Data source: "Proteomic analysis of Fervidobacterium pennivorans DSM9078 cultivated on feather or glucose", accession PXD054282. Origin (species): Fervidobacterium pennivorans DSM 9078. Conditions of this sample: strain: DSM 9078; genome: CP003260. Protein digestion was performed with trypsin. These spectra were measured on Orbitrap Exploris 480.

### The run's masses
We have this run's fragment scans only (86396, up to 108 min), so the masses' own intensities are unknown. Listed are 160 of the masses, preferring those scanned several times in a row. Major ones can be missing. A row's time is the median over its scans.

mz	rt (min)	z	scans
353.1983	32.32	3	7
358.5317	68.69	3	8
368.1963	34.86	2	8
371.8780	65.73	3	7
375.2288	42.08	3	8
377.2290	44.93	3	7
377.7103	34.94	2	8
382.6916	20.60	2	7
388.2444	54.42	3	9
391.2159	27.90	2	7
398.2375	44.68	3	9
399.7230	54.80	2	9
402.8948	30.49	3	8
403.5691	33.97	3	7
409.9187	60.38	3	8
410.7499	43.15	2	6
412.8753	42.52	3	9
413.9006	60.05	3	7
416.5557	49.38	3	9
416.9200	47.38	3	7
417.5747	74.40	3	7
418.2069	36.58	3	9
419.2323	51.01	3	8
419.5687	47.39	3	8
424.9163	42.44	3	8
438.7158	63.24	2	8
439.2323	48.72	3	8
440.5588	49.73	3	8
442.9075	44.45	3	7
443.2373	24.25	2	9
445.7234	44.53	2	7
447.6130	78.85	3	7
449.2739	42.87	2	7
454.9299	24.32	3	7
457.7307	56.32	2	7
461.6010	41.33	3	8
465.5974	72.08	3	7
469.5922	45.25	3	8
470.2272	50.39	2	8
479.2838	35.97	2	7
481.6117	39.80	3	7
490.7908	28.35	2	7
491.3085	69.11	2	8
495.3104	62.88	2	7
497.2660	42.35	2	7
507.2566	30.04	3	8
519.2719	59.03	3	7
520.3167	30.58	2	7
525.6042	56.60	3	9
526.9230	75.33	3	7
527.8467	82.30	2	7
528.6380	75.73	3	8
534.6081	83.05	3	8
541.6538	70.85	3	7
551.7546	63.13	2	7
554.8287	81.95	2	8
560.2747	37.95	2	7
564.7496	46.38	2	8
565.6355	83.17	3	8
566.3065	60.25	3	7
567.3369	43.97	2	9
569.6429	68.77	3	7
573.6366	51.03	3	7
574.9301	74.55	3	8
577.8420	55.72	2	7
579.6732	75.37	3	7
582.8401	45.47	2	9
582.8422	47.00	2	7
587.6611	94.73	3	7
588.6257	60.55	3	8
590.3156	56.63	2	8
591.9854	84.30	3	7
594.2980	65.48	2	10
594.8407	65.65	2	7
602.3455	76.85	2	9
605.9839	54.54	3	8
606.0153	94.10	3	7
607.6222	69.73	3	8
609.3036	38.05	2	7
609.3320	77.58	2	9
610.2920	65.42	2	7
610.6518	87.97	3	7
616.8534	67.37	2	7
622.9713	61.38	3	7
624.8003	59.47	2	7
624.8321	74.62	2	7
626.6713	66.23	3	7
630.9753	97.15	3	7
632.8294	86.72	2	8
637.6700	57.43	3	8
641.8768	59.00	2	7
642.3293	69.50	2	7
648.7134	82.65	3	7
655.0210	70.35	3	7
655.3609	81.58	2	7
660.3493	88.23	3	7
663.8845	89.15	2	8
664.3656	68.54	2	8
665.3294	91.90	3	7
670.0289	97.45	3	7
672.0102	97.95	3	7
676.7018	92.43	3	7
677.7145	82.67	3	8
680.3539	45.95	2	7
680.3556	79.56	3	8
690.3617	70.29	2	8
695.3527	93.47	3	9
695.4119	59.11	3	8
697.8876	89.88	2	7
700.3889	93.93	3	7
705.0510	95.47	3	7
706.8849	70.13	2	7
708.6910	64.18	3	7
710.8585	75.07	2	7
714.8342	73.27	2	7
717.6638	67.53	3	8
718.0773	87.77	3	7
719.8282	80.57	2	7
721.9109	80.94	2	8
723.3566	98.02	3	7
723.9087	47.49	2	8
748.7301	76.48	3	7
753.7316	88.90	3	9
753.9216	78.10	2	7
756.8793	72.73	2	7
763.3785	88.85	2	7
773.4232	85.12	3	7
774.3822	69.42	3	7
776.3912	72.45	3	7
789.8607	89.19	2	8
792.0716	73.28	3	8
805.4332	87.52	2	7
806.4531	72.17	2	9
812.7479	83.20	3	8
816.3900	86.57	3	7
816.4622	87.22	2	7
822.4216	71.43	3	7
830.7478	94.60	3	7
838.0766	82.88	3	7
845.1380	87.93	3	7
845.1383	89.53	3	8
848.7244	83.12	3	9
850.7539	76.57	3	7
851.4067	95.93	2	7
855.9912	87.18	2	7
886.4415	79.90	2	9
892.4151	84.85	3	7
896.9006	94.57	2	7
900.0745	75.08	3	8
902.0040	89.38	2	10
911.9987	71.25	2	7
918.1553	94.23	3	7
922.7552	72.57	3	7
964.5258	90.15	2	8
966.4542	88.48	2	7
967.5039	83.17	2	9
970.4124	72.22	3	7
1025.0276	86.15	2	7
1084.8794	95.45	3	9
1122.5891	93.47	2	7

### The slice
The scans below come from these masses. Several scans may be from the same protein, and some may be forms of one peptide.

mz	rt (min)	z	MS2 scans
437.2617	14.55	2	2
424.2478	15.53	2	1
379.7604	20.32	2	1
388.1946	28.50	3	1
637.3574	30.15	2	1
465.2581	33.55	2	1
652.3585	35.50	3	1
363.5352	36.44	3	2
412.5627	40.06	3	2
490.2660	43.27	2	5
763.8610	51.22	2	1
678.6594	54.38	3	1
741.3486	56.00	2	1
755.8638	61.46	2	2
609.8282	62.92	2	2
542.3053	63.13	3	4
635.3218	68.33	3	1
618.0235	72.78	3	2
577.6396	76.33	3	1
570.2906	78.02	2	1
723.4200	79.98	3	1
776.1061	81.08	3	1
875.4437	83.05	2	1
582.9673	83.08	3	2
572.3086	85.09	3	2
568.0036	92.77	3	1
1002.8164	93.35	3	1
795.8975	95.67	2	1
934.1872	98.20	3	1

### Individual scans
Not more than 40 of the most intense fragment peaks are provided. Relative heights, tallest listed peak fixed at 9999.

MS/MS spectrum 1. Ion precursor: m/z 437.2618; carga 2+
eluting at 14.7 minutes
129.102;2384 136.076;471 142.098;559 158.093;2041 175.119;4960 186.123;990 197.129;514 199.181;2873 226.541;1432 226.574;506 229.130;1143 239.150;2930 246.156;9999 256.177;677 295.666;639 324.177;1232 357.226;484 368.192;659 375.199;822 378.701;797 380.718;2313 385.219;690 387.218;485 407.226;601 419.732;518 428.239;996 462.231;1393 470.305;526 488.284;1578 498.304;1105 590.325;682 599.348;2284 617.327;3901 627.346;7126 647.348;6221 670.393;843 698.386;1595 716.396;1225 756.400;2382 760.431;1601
Best candidate: ILGKESAR
How sure: probable
Protein: Methionine synthase (Ferpe_0975, H9UC42)
Peak annotations: 158.093 = y1-NH3, 175.119 = y1, 186.123 = int(GK), 199.181 = a2, 229.130 = y2-NH3, 246.156 = y2, 295.666 = y5++, 324.177 = y6++, 380.718 = y7++, 462.231 = y4, 590.325 = y5, 647.348 = y6, 760.431 = y7
Further peaks fit a co-eluting peptide: VREIEAR [z=2] - 256.177 = b2, 375.199 = y3, 385.219 = b3, 488.284 = y4, 498.304 = b4, 617.327 = y5, 627.346 = b5, 698.386 = b6

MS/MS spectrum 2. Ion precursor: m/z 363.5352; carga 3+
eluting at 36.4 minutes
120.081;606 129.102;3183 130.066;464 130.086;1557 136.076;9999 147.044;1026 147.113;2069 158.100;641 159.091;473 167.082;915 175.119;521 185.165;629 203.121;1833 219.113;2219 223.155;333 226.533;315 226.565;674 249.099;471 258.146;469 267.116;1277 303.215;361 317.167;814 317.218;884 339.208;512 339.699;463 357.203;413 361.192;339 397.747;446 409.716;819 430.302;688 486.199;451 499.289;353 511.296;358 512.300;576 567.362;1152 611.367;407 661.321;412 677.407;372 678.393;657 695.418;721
Best candidate: YMVQHIGLK
How sure: confident
Protein: Methionine synthase (Ferpe_0975, H9UC42)
Peak annotations: 129.102 = y1-H2O, 130.086 = y1-NH3, 136.076 = Y immonium, 147.113 = y1, 267.116 = a2, 317.218 = y3, 339.699 = y6-NH3++, 397.747 = y7++, 430.302 = y4, 567.362 = y5, 678.393 = y6-NH3, 695.418 = y6

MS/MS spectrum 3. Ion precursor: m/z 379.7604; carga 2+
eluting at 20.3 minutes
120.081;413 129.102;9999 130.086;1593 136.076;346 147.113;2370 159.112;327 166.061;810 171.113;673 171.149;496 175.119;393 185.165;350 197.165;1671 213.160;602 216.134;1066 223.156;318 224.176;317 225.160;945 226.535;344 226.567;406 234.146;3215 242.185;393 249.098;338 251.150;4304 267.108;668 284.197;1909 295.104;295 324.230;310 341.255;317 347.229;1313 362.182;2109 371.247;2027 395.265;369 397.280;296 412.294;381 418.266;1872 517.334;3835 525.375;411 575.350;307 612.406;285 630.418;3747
Best candidate: KLVALSK
How sure: confident
Protein: Methionine synthase (Ferpe_0975, H9UC42)
Peak annotations: 129.102 = y1-H2O, 130.086 = y1-NH3, 147.113 = y1, 171.113 = int(VA), 185.165 = int(LV-CO), 213.160 = int(LV), 216.134 = y2-H2O, 224.176 = b2-H2O, 225.160 = b2-NH3, 234.146 = y2, 242.185 = b2, 284.197 = int(LVA), 324.230 = b3-NH3, 341.255 = b3, 347.229 = y3, 371.247 = parent-NH3++, 395.265 = b4-NH3, 397.280 = int(LVAL), 412.294 = b4, 418.266 = y4, 517.334 = y5, 525.375 = b5, 612.406 = b6, 630.418 = y6

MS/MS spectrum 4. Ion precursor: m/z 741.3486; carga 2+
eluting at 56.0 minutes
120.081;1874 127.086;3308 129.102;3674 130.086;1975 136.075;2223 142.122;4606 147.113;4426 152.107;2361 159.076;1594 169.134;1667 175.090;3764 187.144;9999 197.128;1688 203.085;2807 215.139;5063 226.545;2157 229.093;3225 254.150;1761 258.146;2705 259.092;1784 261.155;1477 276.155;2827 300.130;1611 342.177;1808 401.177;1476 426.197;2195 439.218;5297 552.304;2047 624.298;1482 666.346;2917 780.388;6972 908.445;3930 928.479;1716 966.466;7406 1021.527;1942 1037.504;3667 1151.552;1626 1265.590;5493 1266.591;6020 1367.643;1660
Best candidate: AMEEIGNLYAENK
How sure: confident
Protein: Methionine synthase (Ferpe_0975, H9UC42)
Peak annotations: 129.102 = y1-H2O, 130.086 = y1-NH3, 136.075 = Y immonium, 147.113 = y1, 175.090 = a2, 203.085 = b2, 261.155 = y2, 624.298 = y5, 908.445 = y8, 1021.527 = y9
Further peaks fit a co-eluting peptide: LTGGNAWNNLYEK [z=2] - 215.139 = b2, 276.155 = y2, 439.218 = y3, 552.304 = y4, 666.346 = y5, 780.388 = y6, 966.466 = y7, 1037.504 = y8, 1151.552 = y9, 1265.590 = y11

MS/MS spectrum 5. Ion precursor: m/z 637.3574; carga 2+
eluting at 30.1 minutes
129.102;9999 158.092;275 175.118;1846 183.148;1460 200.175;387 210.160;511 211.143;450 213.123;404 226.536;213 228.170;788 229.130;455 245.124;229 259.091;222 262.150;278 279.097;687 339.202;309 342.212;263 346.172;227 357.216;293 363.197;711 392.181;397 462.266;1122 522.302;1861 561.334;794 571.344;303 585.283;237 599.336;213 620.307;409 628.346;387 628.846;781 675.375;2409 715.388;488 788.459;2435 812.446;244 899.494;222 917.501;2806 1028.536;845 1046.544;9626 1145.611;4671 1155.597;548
Best candidate: KVEELNVVTSR
How sure: confident
Protein: Methionine synthase (Ferpe_0975, H9UC42)
Peak annotations: 158.092 = y1-NH3, 175.118 = y1, 200.175 = a2, 210.160 = b2-H2O, 211.143 = b2-NH3, 228.170 = b2, 245.124 = y2-NH3, 259.091 = int(EE), 262.150 = y2, 339.202 = b3-H2O, 346.172 = y3-NH3, 357.216 = b3, 363.197 = y3, 462.266 = y4, 561.334 = y5, 571.344 = a5, 599.336 = b5, 628.346 = parent-H2O++, 628.846 = parent-NH3++, 675.375 = y6, 788.459 = y7, 812.446 = b7, 899.494 = y8-H2O, 917.501 = y8, 1028.536 = y9-H2O, 1046.544 = y9, 1145.611 = y10

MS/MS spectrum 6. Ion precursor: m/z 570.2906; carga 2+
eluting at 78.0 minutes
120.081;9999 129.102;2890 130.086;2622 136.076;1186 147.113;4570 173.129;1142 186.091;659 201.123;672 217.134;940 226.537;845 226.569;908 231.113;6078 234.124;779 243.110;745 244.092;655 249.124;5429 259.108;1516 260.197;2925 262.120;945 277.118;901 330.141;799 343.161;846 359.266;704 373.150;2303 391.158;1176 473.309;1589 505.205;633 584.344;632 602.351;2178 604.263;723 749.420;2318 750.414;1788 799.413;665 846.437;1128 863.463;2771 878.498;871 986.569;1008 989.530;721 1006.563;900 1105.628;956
Best candidate: EFNFENVLK
How sure: confident
Protein: Methionine synthase (Ferpe_0975, H9UC42)
Peak annotations: 120.081 = F immonium, 129.102 = y1-H2O, 130.086 = y1-NH3, 147.113 = y1, 234.124 = int(FN-CO), 244.092 = int(EN), 249.124 = a2, 259.108 = b2-H2O, 260.197 = y2, 262.120 = int(FN), 277.118 = b2, 343.161 = int(ENV), 359.266 = y3, 373.150 = b3-H2O, 391.158 = b3, 473.309 = y4, 505.205 = int(NFEN), 584.344 = y5-H2O, 602.351 = y5, 749.420 = y6, 846.437 = y7-NH3, 863.463 = y7

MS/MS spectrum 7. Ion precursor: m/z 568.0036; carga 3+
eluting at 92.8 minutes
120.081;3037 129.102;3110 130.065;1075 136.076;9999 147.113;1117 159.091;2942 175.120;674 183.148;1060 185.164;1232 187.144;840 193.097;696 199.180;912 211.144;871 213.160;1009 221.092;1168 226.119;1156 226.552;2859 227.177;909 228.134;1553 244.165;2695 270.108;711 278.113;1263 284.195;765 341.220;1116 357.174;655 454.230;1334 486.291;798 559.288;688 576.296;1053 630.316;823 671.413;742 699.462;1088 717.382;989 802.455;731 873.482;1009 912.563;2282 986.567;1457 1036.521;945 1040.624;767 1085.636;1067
Best candidate: YGGLLIVLAMGKEIPK
How sure: confident
Protein: Methionine synthase (Ferpe_0975, H9UC42)
Peak annotations: 129.102 = y1-H2O, 136.076 = Y immonium, 147.113 = y1, 193.097 = a2, 221.092 = b2, 228.134 = int(GGL), 244.165 = y2, 278.113 = b3, 284.195 = int(GLL), 341.220 = int(GGLL), 486.291 = y4, 671.413 = y6, 802.455 = y7, 873.482 = y8, 986.567 = y9, 1085.636 = y10

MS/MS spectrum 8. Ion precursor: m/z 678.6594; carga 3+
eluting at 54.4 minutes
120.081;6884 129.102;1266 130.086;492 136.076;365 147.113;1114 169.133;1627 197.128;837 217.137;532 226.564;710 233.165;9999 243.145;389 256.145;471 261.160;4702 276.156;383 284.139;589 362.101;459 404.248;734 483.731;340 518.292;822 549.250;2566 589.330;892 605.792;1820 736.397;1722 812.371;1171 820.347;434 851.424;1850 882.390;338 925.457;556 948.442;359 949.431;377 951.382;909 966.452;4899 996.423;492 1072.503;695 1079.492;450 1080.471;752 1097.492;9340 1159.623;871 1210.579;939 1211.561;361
Best candidate: AMHSGLSGAILNTSEDATMK
How sure: probable
Protein: Methionine synthase (Ferpe_0975, H9UC42)
Peak annotations: 129.102 = y1-H2O, 130.086 = y1-NH3, 147.113 = y1, 812.371 = b9, 882.390 = y8, 925.457 = b10, 996.423 = y9

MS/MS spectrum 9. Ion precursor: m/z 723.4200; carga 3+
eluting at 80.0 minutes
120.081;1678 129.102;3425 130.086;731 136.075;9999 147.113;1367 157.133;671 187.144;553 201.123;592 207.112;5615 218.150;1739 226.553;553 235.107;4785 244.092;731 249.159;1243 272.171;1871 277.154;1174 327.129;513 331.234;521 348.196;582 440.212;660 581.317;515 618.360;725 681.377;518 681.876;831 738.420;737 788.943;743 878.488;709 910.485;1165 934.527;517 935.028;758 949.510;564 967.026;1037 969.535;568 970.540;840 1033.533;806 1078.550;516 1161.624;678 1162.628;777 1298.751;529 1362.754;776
Best candidate: IYLPHLILAAETSKPIFNK
How sure: possible
Protein: Methionine synthase (Ferpe_0975, H9UC42), if the peptide is right
Peak annotations: 120.081 = F immonium, 129.102 = y1-H2O, 130.086 = y1-NH3, 136.075 = Y immonium, 147.113 = y1, 249.159 = a2, 277.154 = b2, 618.360 = y5, 934.527 = y8

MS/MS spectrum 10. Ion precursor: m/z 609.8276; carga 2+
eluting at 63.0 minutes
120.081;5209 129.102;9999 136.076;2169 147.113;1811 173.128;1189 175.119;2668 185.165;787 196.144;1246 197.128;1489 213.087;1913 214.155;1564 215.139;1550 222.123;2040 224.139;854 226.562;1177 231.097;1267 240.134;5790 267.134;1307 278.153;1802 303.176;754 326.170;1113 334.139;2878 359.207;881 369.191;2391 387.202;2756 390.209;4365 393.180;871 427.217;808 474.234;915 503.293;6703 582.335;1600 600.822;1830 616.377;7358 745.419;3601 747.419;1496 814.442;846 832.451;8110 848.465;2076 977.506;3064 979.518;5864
Best candidate: (-17.03)-QKFSELLSQR
How sure: confident
Protein: Methionine synthase (Ferpe_0975, H9UC42)
Peak annotations: 120.081 = F immonium, 175.119 = y1, 222.123 = b2-H2O, 240.134 = b2, 303.176 = y2, 359.207 = a3, 369.191 = b3-H2O, 387.202 = b3, 390.209 = y3, 474.234 = b4, 503.293 = y4, 600.822 = parent-H2O++, 616.377 = y5, 745.419 = y6, 814.442 = y7-H2O, 832.451 = y7, 979.518 = y8

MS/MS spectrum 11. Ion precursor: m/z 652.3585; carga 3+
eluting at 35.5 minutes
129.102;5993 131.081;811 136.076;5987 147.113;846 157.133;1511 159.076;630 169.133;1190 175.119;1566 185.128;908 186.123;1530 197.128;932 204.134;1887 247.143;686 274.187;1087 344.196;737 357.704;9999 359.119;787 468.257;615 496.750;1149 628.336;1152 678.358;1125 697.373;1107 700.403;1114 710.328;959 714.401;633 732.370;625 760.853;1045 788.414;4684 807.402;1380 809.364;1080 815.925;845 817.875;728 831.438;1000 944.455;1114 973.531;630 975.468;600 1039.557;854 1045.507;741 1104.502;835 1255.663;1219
Best candidate: KPVFVEPNAGKPTLSADGK
How sure: probable
Protein: Methionine synthase (Ferpe_0975, H9UC42)
Peak annotations: 129.102 = y1-H2O, 147.113 = y1, 186.123 = y2-H2O, 204.134 = y2, 344.196 = int(PVF), 468.257 = int(PNAGK), 628.336 = y13++, 700.403 = b6, 788.414 = y8, 815.925 = y16++, 973.531 = y10, 1039.557 = b10, 1255.663 = y13

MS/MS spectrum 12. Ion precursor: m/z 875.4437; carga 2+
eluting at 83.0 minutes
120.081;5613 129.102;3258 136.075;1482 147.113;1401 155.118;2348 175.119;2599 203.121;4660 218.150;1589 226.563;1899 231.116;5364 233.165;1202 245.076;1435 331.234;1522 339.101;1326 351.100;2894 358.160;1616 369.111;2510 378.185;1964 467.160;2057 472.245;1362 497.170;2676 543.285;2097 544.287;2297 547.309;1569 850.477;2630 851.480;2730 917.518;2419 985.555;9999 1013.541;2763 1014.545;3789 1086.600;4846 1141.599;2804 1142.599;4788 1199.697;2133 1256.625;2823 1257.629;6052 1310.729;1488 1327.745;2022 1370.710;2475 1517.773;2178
Best candidate: VMFLDGAYGTELFKR isolated at M+3
How sure: probable
Protein: Methionine synthase (Ferpe_0975, H9UC42)
Peak annotations: 120.081 = F immonium, 136.075 = Y immonium, 175.119 = y1, 203.121 = a2, 231.116 = b2, 378.185 = b3, 850.477 = y7, 851.480 = y7 isotope, 1013.541 = y8, 1014.545 = y8 isotope, 1141.599 = y10, 1142.599 = y10 isotope, 1256.625 = y11, 1257.629 = y11 isotope

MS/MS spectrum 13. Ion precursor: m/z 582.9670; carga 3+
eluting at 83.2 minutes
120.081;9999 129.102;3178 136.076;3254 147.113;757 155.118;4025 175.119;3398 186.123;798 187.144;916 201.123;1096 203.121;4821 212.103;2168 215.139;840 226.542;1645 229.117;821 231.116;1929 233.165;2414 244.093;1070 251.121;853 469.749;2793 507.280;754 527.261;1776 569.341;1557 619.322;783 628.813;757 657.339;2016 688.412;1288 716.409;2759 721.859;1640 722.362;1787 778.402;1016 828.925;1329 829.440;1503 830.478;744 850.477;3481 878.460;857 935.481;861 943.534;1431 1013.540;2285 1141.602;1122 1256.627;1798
Best candidate: VMFLDGAYGTELFKR
How sure: probable
Protein: Methionine synthase (Ferpe_0975, H9UC42)
Peak annotations: 120.081 = F immonium, 136.076 = Y immonium, 175.119 = y1, 201.123 = int(LD-CO), 203.121 = a2, 229.117 = int(LD), 231.116 = b2, 244.093 = int(DGA), 628.813 = y11++, 850.477 = y7, 1013.540 = y8, 1141.602 = y10, 1256.627 = y11

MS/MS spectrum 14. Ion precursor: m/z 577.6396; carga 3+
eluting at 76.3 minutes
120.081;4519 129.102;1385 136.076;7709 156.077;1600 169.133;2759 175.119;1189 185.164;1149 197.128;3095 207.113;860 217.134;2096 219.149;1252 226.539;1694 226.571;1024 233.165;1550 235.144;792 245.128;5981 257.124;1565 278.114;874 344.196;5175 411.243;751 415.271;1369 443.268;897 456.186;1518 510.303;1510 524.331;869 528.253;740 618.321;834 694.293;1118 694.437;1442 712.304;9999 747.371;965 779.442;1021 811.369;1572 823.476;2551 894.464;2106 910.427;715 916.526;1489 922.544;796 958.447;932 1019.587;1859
Best candidate: VHM(+15.99)FNVAPFLVVGER
How sure: possible
Close rivals: MARAFLFDGTGLLYR (unlikely)
Protein: Methionine synthase (Ferpe_0975, H9UC42), if the peptide is right
Peak annotations for the first candidate: 120.081 = F immonium, 175.119 = y1, 916.526 = y8

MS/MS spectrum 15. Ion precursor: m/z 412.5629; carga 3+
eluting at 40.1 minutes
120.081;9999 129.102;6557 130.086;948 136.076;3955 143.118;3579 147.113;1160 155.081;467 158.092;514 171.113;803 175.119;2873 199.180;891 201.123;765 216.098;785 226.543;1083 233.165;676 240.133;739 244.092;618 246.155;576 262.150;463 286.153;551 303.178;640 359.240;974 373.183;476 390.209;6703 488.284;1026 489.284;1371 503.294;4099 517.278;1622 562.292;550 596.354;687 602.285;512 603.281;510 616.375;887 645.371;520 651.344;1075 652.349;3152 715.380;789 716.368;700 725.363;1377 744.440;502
Compared with scan 10, the neutral mass is about 17.03 Da heavier. Shared peaks include that scan's y1, y2, y3, y4 and y5.
Best candidate: QKFSELLSQR
How sure: confident
Protein: Methionine synthase (Ferpe_0975, H9UC42)
Peak annotations: 120.081 = b2-H2O++, 158.092 = y1-NH3, 175.119 = y1, 201.123 = int(LS), 216.098 = int(SQ), 240.133 = b2-NH3, 286.153 = y2-NH3, 303.178 = y2, 373.183 = y3-NH3, 390.209 = y3, 503.294 = y4, 603.281 = b5-NH3, 616.375 = y5, 715.380 = b6-H2O, 716.368 = b6-NH3

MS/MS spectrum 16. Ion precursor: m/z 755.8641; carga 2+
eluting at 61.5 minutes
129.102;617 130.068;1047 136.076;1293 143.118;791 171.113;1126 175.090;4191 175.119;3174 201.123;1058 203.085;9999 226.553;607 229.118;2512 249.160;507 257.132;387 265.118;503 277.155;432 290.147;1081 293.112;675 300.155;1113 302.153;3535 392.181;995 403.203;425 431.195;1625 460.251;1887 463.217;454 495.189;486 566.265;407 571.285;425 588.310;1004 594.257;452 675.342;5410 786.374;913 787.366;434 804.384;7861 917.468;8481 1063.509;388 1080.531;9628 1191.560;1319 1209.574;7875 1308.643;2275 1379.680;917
Best candidate: MAVEYLESQGIDR
How sure: confident
Protein: Methionine synthase (Ferpe_0975, H9UC42)
Peak annotations: 136.076 = Y immonium, 143.118 = int(AV-CO), 171.113 = int(AV), 175.090 = a2, 175.119 = y1, 201.123 = int(VE-CO), 203.085 = b2, 229.118 = int(VE), 249.160 = int(YL-CO), 265.118 = int(EY-CO), 277.155 = int(YL), 290.147 = y2, 293.112 = int(EY), 300.155 = int(AVE), 302.153 = b3, 392.181 = int(VEY), 403.203 = a4, 431.195 = b4, 460.251 = y4, 463.217 = int(AVEY), 566.265 = a5, 571.285 = y5-NH3, 588.310 = y5, 594.257 = b5, 675.342 = y6, 786.374 = y7-H2O, 804.384 = y7, 917.468 = y8, 1063.509 = y9-NH3, 1080.531 = y9, 1191.560 = y10-H2O, 1209.574 = y10, 1308.643 = y11, 1379.680 = y12

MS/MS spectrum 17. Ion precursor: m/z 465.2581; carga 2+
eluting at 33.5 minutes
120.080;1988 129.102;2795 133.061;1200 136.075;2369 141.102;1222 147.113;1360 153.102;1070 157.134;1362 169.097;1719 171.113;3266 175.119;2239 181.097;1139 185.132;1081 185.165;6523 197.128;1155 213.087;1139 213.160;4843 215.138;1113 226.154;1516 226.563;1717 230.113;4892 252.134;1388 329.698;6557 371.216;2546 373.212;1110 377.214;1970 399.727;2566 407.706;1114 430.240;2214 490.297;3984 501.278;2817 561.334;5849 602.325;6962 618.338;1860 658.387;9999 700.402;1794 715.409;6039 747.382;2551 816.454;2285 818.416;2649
Best candidate: KPVFVEPN
How sure: unlikely
Protein: Methionine synthase (Ferpe_0975, H9UC42), if the peptide is right
Peak annotations: 120.080 = F immonium, 133.061 = y1, 213.087 = y2-NH3, 226.154 = b2, 230.113 = y2, 700.402 = b6

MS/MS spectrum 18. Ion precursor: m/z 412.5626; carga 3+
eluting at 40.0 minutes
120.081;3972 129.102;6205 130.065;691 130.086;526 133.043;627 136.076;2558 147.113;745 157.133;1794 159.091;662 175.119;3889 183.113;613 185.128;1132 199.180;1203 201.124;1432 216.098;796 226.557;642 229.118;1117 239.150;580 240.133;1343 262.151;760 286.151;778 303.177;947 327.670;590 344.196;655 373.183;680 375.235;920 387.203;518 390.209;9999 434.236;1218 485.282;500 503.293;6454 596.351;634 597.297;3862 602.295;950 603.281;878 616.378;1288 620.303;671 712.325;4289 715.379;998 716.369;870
Same precursor as scan 15 and at about the same time. Recurring here: scan 15's y1, y2, y3, y4 and y5.
Best candidate: QKFSELLSQR
How sure: confident
Protein: Methionine synthase (Ferpe_0975, H9UC42)
Peak annotations: 120.081 = b2-H2O++, 175.119 = y1, 183.113 = int(LS-H2O), 201.124 = int(LS), 216.098 = int(SQ), 239.150 = b2-H2O, 240.133 = b2-NH3, 286.151 = y2-NH3, 303.177 = y2, 373.183 = y3-NH3, 387.203 = b3-NH3, 390.209 = y3, 485.282 = y4-H2O, 503.293 = y4, 602.295 = b5-H2O, 603.281 = b5-NH3, 616.378 = y5, 620.303 = b5, 715.379 = b6-H2O

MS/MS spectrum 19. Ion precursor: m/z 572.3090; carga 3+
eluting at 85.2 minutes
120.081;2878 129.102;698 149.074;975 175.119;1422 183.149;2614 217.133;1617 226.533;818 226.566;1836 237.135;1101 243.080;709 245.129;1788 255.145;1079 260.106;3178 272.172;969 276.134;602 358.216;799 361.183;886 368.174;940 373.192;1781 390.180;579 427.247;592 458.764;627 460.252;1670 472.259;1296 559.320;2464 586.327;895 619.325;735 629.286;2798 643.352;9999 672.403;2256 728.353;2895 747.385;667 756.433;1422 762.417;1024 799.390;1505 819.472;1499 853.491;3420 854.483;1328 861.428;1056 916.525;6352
Best candidate: VHMFNVAPFLVVGER
How sure: confident
Protein: Methionine synthase (Ferpe_0975, H9UC42)
Peak annotations: 120.081 = F immonium, 175.119 = y1, 217.133 = int(PF-CO), 237.135 = b2, 245.129 = int(PF), 361.183 = y3, 368.174 = b3, 458.764 = y8++, 460.252 = y4, 559.320 = y5, 619.325 = b11-H2O++, 629.286 = b5, 672.403 = y6, 728.353 = b6, 799.390 = b7, 819.472 = y7, 916.525 = y8

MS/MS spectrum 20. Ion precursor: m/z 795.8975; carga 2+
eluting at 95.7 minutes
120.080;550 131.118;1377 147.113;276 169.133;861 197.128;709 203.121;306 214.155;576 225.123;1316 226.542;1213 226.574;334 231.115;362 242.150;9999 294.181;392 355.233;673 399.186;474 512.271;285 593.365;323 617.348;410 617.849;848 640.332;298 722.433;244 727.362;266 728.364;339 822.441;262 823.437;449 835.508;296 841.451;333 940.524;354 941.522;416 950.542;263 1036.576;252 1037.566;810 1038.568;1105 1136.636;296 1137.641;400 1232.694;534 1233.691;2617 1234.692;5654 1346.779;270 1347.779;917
Best candidate: VMFLDGAYGTELFK
How sure: possible
Protein: Methionine synthase (Ferpe_0975, H9UC42), if the peptide is right
Peak annotations: 120.080 = F immonium, 147.113 = y1, 203.121 = a2, 231.115 = b2, 294.181 = y2

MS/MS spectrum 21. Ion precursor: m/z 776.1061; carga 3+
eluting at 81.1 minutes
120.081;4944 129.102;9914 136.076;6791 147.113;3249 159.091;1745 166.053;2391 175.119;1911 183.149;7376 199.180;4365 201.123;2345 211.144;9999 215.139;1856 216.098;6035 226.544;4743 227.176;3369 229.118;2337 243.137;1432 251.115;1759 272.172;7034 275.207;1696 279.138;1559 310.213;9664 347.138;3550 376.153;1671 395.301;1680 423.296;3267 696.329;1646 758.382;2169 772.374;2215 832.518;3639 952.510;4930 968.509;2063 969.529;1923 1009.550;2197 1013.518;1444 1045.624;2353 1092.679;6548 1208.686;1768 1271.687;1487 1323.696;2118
Best candidate: PLVLPIGANQDYNVTLETIKK
How sure: probable
Protein: Methionine synthase (Ferpe_0975, H9UC42)
Peak annotations: 129.102 = y1-H2O, 136.076 = Y immonium, 147.113 = y1, 183.149 = a2, 211.144 = b2, 275.207 = y2, 310.213 = b3, 395.301 = a4, 423.296 = b4, 832.518 = y7, 952.510 = y17++, 1045.624 = y9, 1208.686 = y10

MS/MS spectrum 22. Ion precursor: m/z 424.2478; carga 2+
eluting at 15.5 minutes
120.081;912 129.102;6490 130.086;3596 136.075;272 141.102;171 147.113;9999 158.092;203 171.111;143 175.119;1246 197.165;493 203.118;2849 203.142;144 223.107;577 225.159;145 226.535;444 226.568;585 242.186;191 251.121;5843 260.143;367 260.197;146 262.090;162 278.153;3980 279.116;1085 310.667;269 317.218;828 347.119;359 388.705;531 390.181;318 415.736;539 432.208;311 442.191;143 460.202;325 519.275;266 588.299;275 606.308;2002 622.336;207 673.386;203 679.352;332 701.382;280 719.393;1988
Best candidate: KLSSDGIK
How sure: confident
Protein: Methionine synthase (Ferpe_0975, H9UC42)
Peak annotations: 129.102 = y1-H2O, 130.086 = y1-NH3, 147.113 = y1, 171.111 = int(GI), 225.159 = b2-NH3, 242.186 = b2, 260.143 = y5++, 260.197 = y2, 317.218 = y3, 347.119 = int(SSDG), 415.736 = parent-NH3++, 519.275 = y5, 588.299 = b6, 606.308 = y6, 673.386 = a7, 701.382 = b7, 719.393 = y7

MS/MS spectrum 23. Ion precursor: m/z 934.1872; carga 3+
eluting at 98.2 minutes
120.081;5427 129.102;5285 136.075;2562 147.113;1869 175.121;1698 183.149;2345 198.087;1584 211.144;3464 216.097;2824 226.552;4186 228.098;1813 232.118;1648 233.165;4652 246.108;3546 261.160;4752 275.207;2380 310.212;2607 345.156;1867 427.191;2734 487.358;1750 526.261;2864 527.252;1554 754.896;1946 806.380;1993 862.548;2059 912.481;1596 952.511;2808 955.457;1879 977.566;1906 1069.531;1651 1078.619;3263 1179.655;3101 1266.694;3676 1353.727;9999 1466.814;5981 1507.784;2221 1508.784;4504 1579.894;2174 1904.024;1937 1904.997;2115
Compared with scan 21, the neutral mass is about 474.24 Da heavier. The peaks in common include scan 21's y1, y2 and y17++.
Best candidate: IFVDPLVLPIGANQDYNVTLETIKK
How sure: possible
Protein: Methionine synthase (Ferpe_0975, H9UC42), if the peptide is right
Peak annotations: 120.081 = F immonium, 129.102 = y1-H2O, 136.075 = Y immonium, 147.113 = y1, 233.165 = a2, 261.160 = b2, 275.207 = y2, 310.212 = int(PLV), 952.511 = y17++, 1904.024 = y17

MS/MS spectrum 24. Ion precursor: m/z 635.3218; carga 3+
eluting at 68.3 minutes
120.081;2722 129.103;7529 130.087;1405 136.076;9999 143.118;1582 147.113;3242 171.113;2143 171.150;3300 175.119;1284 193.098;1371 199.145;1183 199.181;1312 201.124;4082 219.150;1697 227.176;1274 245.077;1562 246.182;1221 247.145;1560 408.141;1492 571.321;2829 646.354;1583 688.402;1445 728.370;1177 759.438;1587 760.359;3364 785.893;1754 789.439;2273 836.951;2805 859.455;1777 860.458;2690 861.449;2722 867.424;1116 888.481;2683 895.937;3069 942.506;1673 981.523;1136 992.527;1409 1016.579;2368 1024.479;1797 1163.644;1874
Best candidate: LGYDEYFKEINQSAVK
How sure: confident
Protein: Methionine synthase (Ferpe_0975, H9UC42)
Peak annotations: 120.081 = F immonium, 129.103 = y1-H2O, 130.087 = y1-NH3, 136.076 = Y immonium, 143.118 = a2, 147.113 = y1, 171.113 = b2, 245.077 = int(DE), 246.182 = y2, 408.141 = int(YDE), 646.354 = y6, 759.438 = y7, 785.893 = y13++, 867.424 = y14++, 888.481 = y8, 895.937 = y15++, 1016.579 = y9, 1163.644 = y10

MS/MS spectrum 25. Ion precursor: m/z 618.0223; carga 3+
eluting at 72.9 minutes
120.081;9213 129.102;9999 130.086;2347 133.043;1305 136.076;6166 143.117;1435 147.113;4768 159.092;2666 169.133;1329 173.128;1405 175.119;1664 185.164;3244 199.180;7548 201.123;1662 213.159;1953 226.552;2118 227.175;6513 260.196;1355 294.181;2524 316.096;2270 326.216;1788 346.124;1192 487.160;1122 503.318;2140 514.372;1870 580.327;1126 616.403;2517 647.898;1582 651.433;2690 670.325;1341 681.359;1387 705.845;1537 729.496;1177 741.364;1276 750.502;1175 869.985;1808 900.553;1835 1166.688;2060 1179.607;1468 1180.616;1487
Best candidate: ISEEVKSSELVHLLLR
How sure: confident
Protein: Methionine synthase (Ferpe_0975, H9UC42)
Peak annotations: 173.128 = a2, 175.119 = y1, 201.123 = b2, 326.216 = y5++, 514.372 = y4, 580.327 = y15+++, 647.898 = y11++, 651.433 = y5, 750.502 = y6, 869.985 = y15++, 1166.688 = y10

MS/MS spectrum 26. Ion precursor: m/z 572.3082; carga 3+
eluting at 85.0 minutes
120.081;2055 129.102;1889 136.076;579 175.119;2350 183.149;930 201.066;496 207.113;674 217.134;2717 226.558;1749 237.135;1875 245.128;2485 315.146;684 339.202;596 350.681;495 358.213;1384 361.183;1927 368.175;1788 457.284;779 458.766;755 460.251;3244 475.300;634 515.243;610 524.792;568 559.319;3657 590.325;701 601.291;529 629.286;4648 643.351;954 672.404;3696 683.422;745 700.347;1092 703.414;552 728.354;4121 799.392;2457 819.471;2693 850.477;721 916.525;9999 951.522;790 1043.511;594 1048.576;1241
The same precursor as scan 19 and at about the same time. Shared peaks include scan 19's y1, y3, y4, y5, y6, y7, y8 and y8++.
Best candidate: VHMFNVAPFLVVGER
How sure: confident
Protein: Methionine synthase (Ferpe_0975, H9UC42)
Peak annotations: 120.081 = F immonium, 175.119 = y1, 217.134 = int(PF-CO), 237.135 = b2, 245.128 = int(PF), 315.146 = b5++, 358.213 = int(PFL), 361.183 = y3, 368.175 = b3, 458.766 = y8++, 460.251 = y4, 515.243 = b4, 559.319 = y5, 601.291 = a5, 629.286 = b5, 672.404 = y6, 728.354 = b6, 799.392 = b7, 819.471 = y7, 916.525 = y8, 1043.511 = b9

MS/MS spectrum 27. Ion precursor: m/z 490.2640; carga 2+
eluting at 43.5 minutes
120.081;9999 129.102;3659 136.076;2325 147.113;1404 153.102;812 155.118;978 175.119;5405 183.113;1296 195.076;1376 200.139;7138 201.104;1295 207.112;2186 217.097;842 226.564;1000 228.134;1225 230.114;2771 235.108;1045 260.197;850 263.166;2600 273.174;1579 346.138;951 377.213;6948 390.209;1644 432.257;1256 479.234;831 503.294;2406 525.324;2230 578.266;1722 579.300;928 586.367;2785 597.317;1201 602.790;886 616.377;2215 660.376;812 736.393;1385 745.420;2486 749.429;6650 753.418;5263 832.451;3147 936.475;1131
Against scan 18, the neutral mass is about 256.15 Da lighter. Recurring here: that scan's y1, y3, y4 and y5.
Best candidate: FSELLSQR
How sure: confident
Protein: Methionine synthase (Ferpe_0975, H9UC42)
Peak annotations: 120.081 = F immonium, 175.119 = y1, 207.112 = a2, 217.097 = b2-H2O, 235.108 = b2, 346.138 = b3-H2O, 390.209 = y3, 503.294 = y4, 616.377 = y5, 745.420 = y6, 832.451 = y7

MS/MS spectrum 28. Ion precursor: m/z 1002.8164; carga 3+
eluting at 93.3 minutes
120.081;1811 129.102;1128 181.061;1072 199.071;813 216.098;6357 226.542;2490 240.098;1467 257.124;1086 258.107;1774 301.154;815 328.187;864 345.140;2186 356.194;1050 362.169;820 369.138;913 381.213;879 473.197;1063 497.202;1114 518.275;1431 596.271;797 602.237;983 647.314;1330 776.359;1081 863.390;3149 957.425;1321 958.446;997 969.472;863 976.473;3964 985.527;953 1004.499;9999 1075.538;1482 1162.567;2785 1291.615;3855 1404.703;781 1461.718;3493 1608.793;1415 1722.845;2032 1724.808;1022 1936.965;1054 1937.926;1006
Best candidate: SQEQEGAQVIDVNFGIESVLSEEHFSK
How sure: confident
Protein: Methionine synthase (Ferpe_0975, H9UC42)
Peak annotations: 120.081 = F immonium, 129.102 = y1-H2O, 199.071 = b2-NH3, 216.098 = b2, 240.098 = int(QE-H2O), 257.124 = int(GAQ), 258.107 = int(QE), 328.187 = int(VID), 345.140 = b3, 356.194 = int(GAQV), 381.213 = y3, 473.197 = b4, 518.275 = y4, 602.237 = b5, 647.314 = y5, 776.359 = y6, 863.390 = y7, 957.425 = b9, 976.473 = y8, 1075.538 = y9, 1162.567 = y10, 1291.615 = y11, 1404.703 = y12, 1461.718 = y13, 1608.793 = y14, 1722.845 = y15

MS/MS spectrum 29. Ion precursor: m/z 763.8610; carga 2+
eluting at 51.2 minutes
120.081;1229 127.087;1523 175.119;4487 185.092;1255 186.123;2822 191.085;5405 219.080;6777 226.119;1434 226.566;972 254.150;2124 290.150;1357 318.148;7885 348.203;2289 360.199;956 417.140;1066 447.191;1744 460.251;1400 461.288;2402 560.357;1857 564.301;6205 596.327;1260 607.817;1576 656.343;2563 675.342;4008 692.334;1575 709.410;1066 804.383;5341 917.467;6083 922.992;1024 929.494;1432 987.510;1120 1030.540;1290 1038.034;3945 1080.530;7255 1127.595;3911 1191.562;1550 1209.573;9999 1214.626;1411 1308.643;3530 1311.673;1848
Relative to scan 16, this peptide measures about 15.99 Da heavier. Recurring here: that scan's y1, y4, y6, y7, y8, y9, y10 and y11. Shifted by that mass: scan 16's b2 to 219.080, b3 to 318.148, b4 to 447.191.
Best candidate: M(+15.99)AVEYLESQGIDR
How sure: confident
Protein: Methionine synthase (Ferpe_0975, H9UC42)
Peak annotations: 175.119 = y1, 191.085 = a2, 219.080 = b2, 254.150 = b3-CH4SO, 318.148 = b3, 447.191 = b4, 460.251 = y4, 675.342 = y6, 804.383 = y7, 917.467 = y8, 1080.530 = y9, 1191.562 = y10-H2O, 1209.573 = y10, 1308.643 = y11

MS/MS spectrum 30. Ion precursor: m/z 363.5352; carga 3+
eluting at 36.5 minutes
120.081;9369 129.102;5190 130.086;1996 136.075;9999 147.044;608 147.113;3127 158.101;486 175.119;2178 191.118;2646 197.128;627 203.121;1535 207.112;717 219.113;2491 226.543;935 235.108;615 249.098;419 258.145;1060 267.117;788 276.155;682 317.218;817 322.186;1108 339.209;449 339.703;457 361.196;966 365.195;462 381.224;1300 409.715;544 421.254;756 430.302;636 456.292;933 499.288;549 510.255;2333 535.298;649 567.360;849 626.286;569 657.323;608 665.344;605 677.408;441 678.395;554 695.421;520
The same precursor as scan 2 and at about the same time. Shared peaks include scan 2's y1, y3, y4, y5 and y6.
Best candidate: YMVQHIGLK
How sure: confident
Protein: Methionine synthase (Ferpe_0975, H9UC42)
Peak annotations: 129.102 = y1-H2O, 130.086 = y1-NH3, 136.075 = Y immonium, 147.113 = y1, 267.117 = a2, 317.218 = y3, 339.703 = y6-NH3++, 365.195 = int(VQH), 421.254 = int(HIGL), 430.302 = y4, 567.360 = y5, 678.395 = y6-NH3, 695.421 = y6

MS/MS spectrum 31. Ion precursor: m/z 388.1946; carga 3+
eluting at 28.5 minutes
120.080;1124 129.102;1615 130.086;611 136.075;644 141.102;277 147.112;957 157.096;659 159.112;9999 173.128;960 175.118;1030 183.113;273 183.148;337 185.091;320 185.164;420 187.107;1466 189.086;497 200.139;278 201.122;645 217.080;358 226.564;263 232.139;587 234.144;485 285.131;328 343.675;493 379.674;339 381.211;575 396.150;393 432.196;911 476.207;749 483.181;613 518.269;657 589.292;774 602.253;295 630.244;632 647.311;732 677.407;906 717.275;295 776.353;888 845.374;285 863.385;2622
Relative to scan 28, this peptide measures about 1843.87 Da lighter. The peaks in common include scan 28's y3, y4, y5, y6 and y7.
Best candidate: SVLSEEHFSK
How sure: confident
Protein: Methionine synthase (Ferpe_0975, H9UC42)
Peak annotations: 120.080 = F immonium, 129.102 = y1-H2O, 130.086 = y1-NH3, 147.112 = y1, 159.112 = a2, 173.128 = int(LS-CO), 183.113 = int(LS-H2O), 187.107 = b2, 189.086 = int(SE-CO), 201.122 = int(LS), 217.080 = int(SE), 234.144 = y2, 285.131 = int(HF), 379.674 = y6-H2O++, 381.211 = y3, 396.150 = int(EEH), 432.196 = y7++, 483.181 = int(SEEH), 518.269 = y4, 647.311 = y5, 776.353 = y6, 845.374 = y7-H2O, 863.385 = y7

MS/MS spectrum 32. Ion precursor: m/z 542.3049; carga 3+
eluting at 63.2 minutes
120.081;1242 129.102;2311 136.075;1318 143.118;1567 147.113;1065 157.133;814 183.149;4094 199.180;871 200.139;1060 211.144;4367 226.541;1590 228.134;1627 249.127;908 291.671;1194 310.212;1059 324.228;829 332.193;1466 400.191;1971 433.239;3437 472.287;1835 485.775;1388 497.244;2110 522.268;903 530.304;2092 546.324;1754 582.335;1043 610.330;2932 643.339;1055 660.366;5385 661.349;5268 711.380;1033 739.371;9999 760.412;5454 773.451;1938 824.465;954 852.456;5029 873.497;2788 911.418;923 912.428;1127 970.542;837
Best candidate: NREPIELLNITNAK
How sure: confident
Protein: Methionine synthase (Ferpe_0975, H9UC42)
Peak annotations: 129.102 = y1-H2O, 147.113 = y1, 200.139 = y2-H2O, 228.134 = int(LN), 249.127 = b4++, 332.193 = y3, 400.191 = b3, 433.239 = y4, 497.244 = b4, 546.324 = y5, 582.335 = a5, 610.330 = b5, 643.339 = y6-NH3, 660.366 = y6, 711.380 = a6, 739.371 = b6, 773.451 = y7, 824.465 = a7, 852.456 = b7
Further peaks fit a co-eluting peptide: LPIVMAVANR [z=2] - 211.144 = b2, 324.228 = b3, 530.304 = y5, 661.349 = y6, 760.412 = y7, 873.497 = y8

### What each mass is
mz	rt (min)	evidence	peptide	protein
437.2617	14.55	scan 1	ILGKESAR	Methionine synthase (H9UC42)
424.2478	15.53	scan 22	KLSSDGIK	Methionine synthase (H9UC42)
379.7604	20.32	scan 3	KLVALSK	Methionine synthase (H9UC42)
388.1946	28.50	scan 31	SVLSEEHFSK	Methionine synthase (H9UC42)
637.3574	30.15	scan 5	KVEELNVVTSR	Methionine synthase (H9UC42)
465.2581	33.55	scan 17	KPVFVEPN (only a guess)	Methionine synthase (H9UC42), if the peptide is right
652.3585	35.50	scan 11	KPVFVEPNAGKPTLSADGK	Methionine synthase (H9UC42)
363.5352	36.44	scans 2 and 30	YMVQHIGLK	Methionine synthase (H9UC42)
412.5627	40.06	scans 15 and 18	QKFSELLSQR	Methionine synthase (H9UC42)
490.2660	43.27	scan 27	FSELLSQR	Methionine synthase (H9UC42)
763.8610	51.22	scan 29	M(+15.99)AVEYLESQGIDR	Methionine synthase (H9UC42)
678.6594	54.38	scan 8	AMHSGLSGAILNTSEDATMK	Methionine synthase (H9UC42)
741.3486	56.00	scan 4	AMEEIGNLYAENK	Methionine synthase (H9UC42)
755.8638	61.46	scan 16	MAVEYLESQGIDR	Methionine synthase (H9UC42)
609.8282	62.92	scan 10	(-17.03)-QKFSELLSQR	Methionine synthase (H9UC42)
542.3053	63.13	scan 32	NREPIELLNITNAK	Methionine synthase (H9UC42)
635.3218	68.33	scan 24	LGYDEYFKEINQSAVK	Methionine synthase (H9UC42)
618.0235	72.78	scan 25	ISEEVKSSELVHLLLR	Methionine synthase (H9UC42)
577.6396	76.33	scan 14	VHM(+15.99)FNVAPFLVVGER (uncertain)	Methionine synthase (H9UC42), if the peptide is right
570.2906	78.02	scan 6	EFNFENVLK	Methionine synthase (H9UC42)
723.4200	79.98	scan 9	IYLPHLILAAETSKPIFNK (uncertain)	Methionine synthase (H9UC42), if the peptide is right
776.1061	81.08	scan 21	PLVLPIGANQDYNVTLETIKK	Methionine synthase (H9UC42)
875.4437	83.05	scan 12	VMFLDGAYGTELFKR isolated at M+3	Methionine synthase (H9UC42)
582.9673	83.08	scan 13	VMFLDGAYGTELFKR	Methionine synthase (H9UC42)
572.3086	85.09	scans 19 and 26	VHMFNVAPFLVVGER	Methionine synthase (H9UC42)
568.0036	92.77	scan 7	YGGLLIVLAMGKEIPK	Methionine synthase (H9UC42)
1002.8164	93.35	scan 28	SQEQEGAQVIDVNFGIESVLSEEHFSK	Methionine synthase (H9UC42)
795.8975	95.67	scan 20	VMFLDGAYGTELFK (uncertain)	Methionine synthase (H9UC42), if the peptide is right
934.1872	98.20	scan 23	IFVDPLVLPIGANQDYNVTLETIKK (uncertain)	Methionine synthase (H9UC42), if the peptide is right

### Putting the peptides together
- Scans 1, 2, 3, 4, 5, 6, 7, 8, 10, 11, 12, 13, 15, 16, 18, 19, 21, 22, 24, 25, 26, 27, 28, 29, 30, 31 and 32: 21 peptides of Methionine synthase (Ferpe_0975, H9UC42). These scans cover residues 7-31, 36-49, 81-96, 229-254, 292-300, 306-331, 346-354, 358-384, 440-455, 466-478, 485-512, 538-557, 565-588 and 618-630 of its 784 residues. Scans 9, 14, 17, 20 and 23 may belong here too.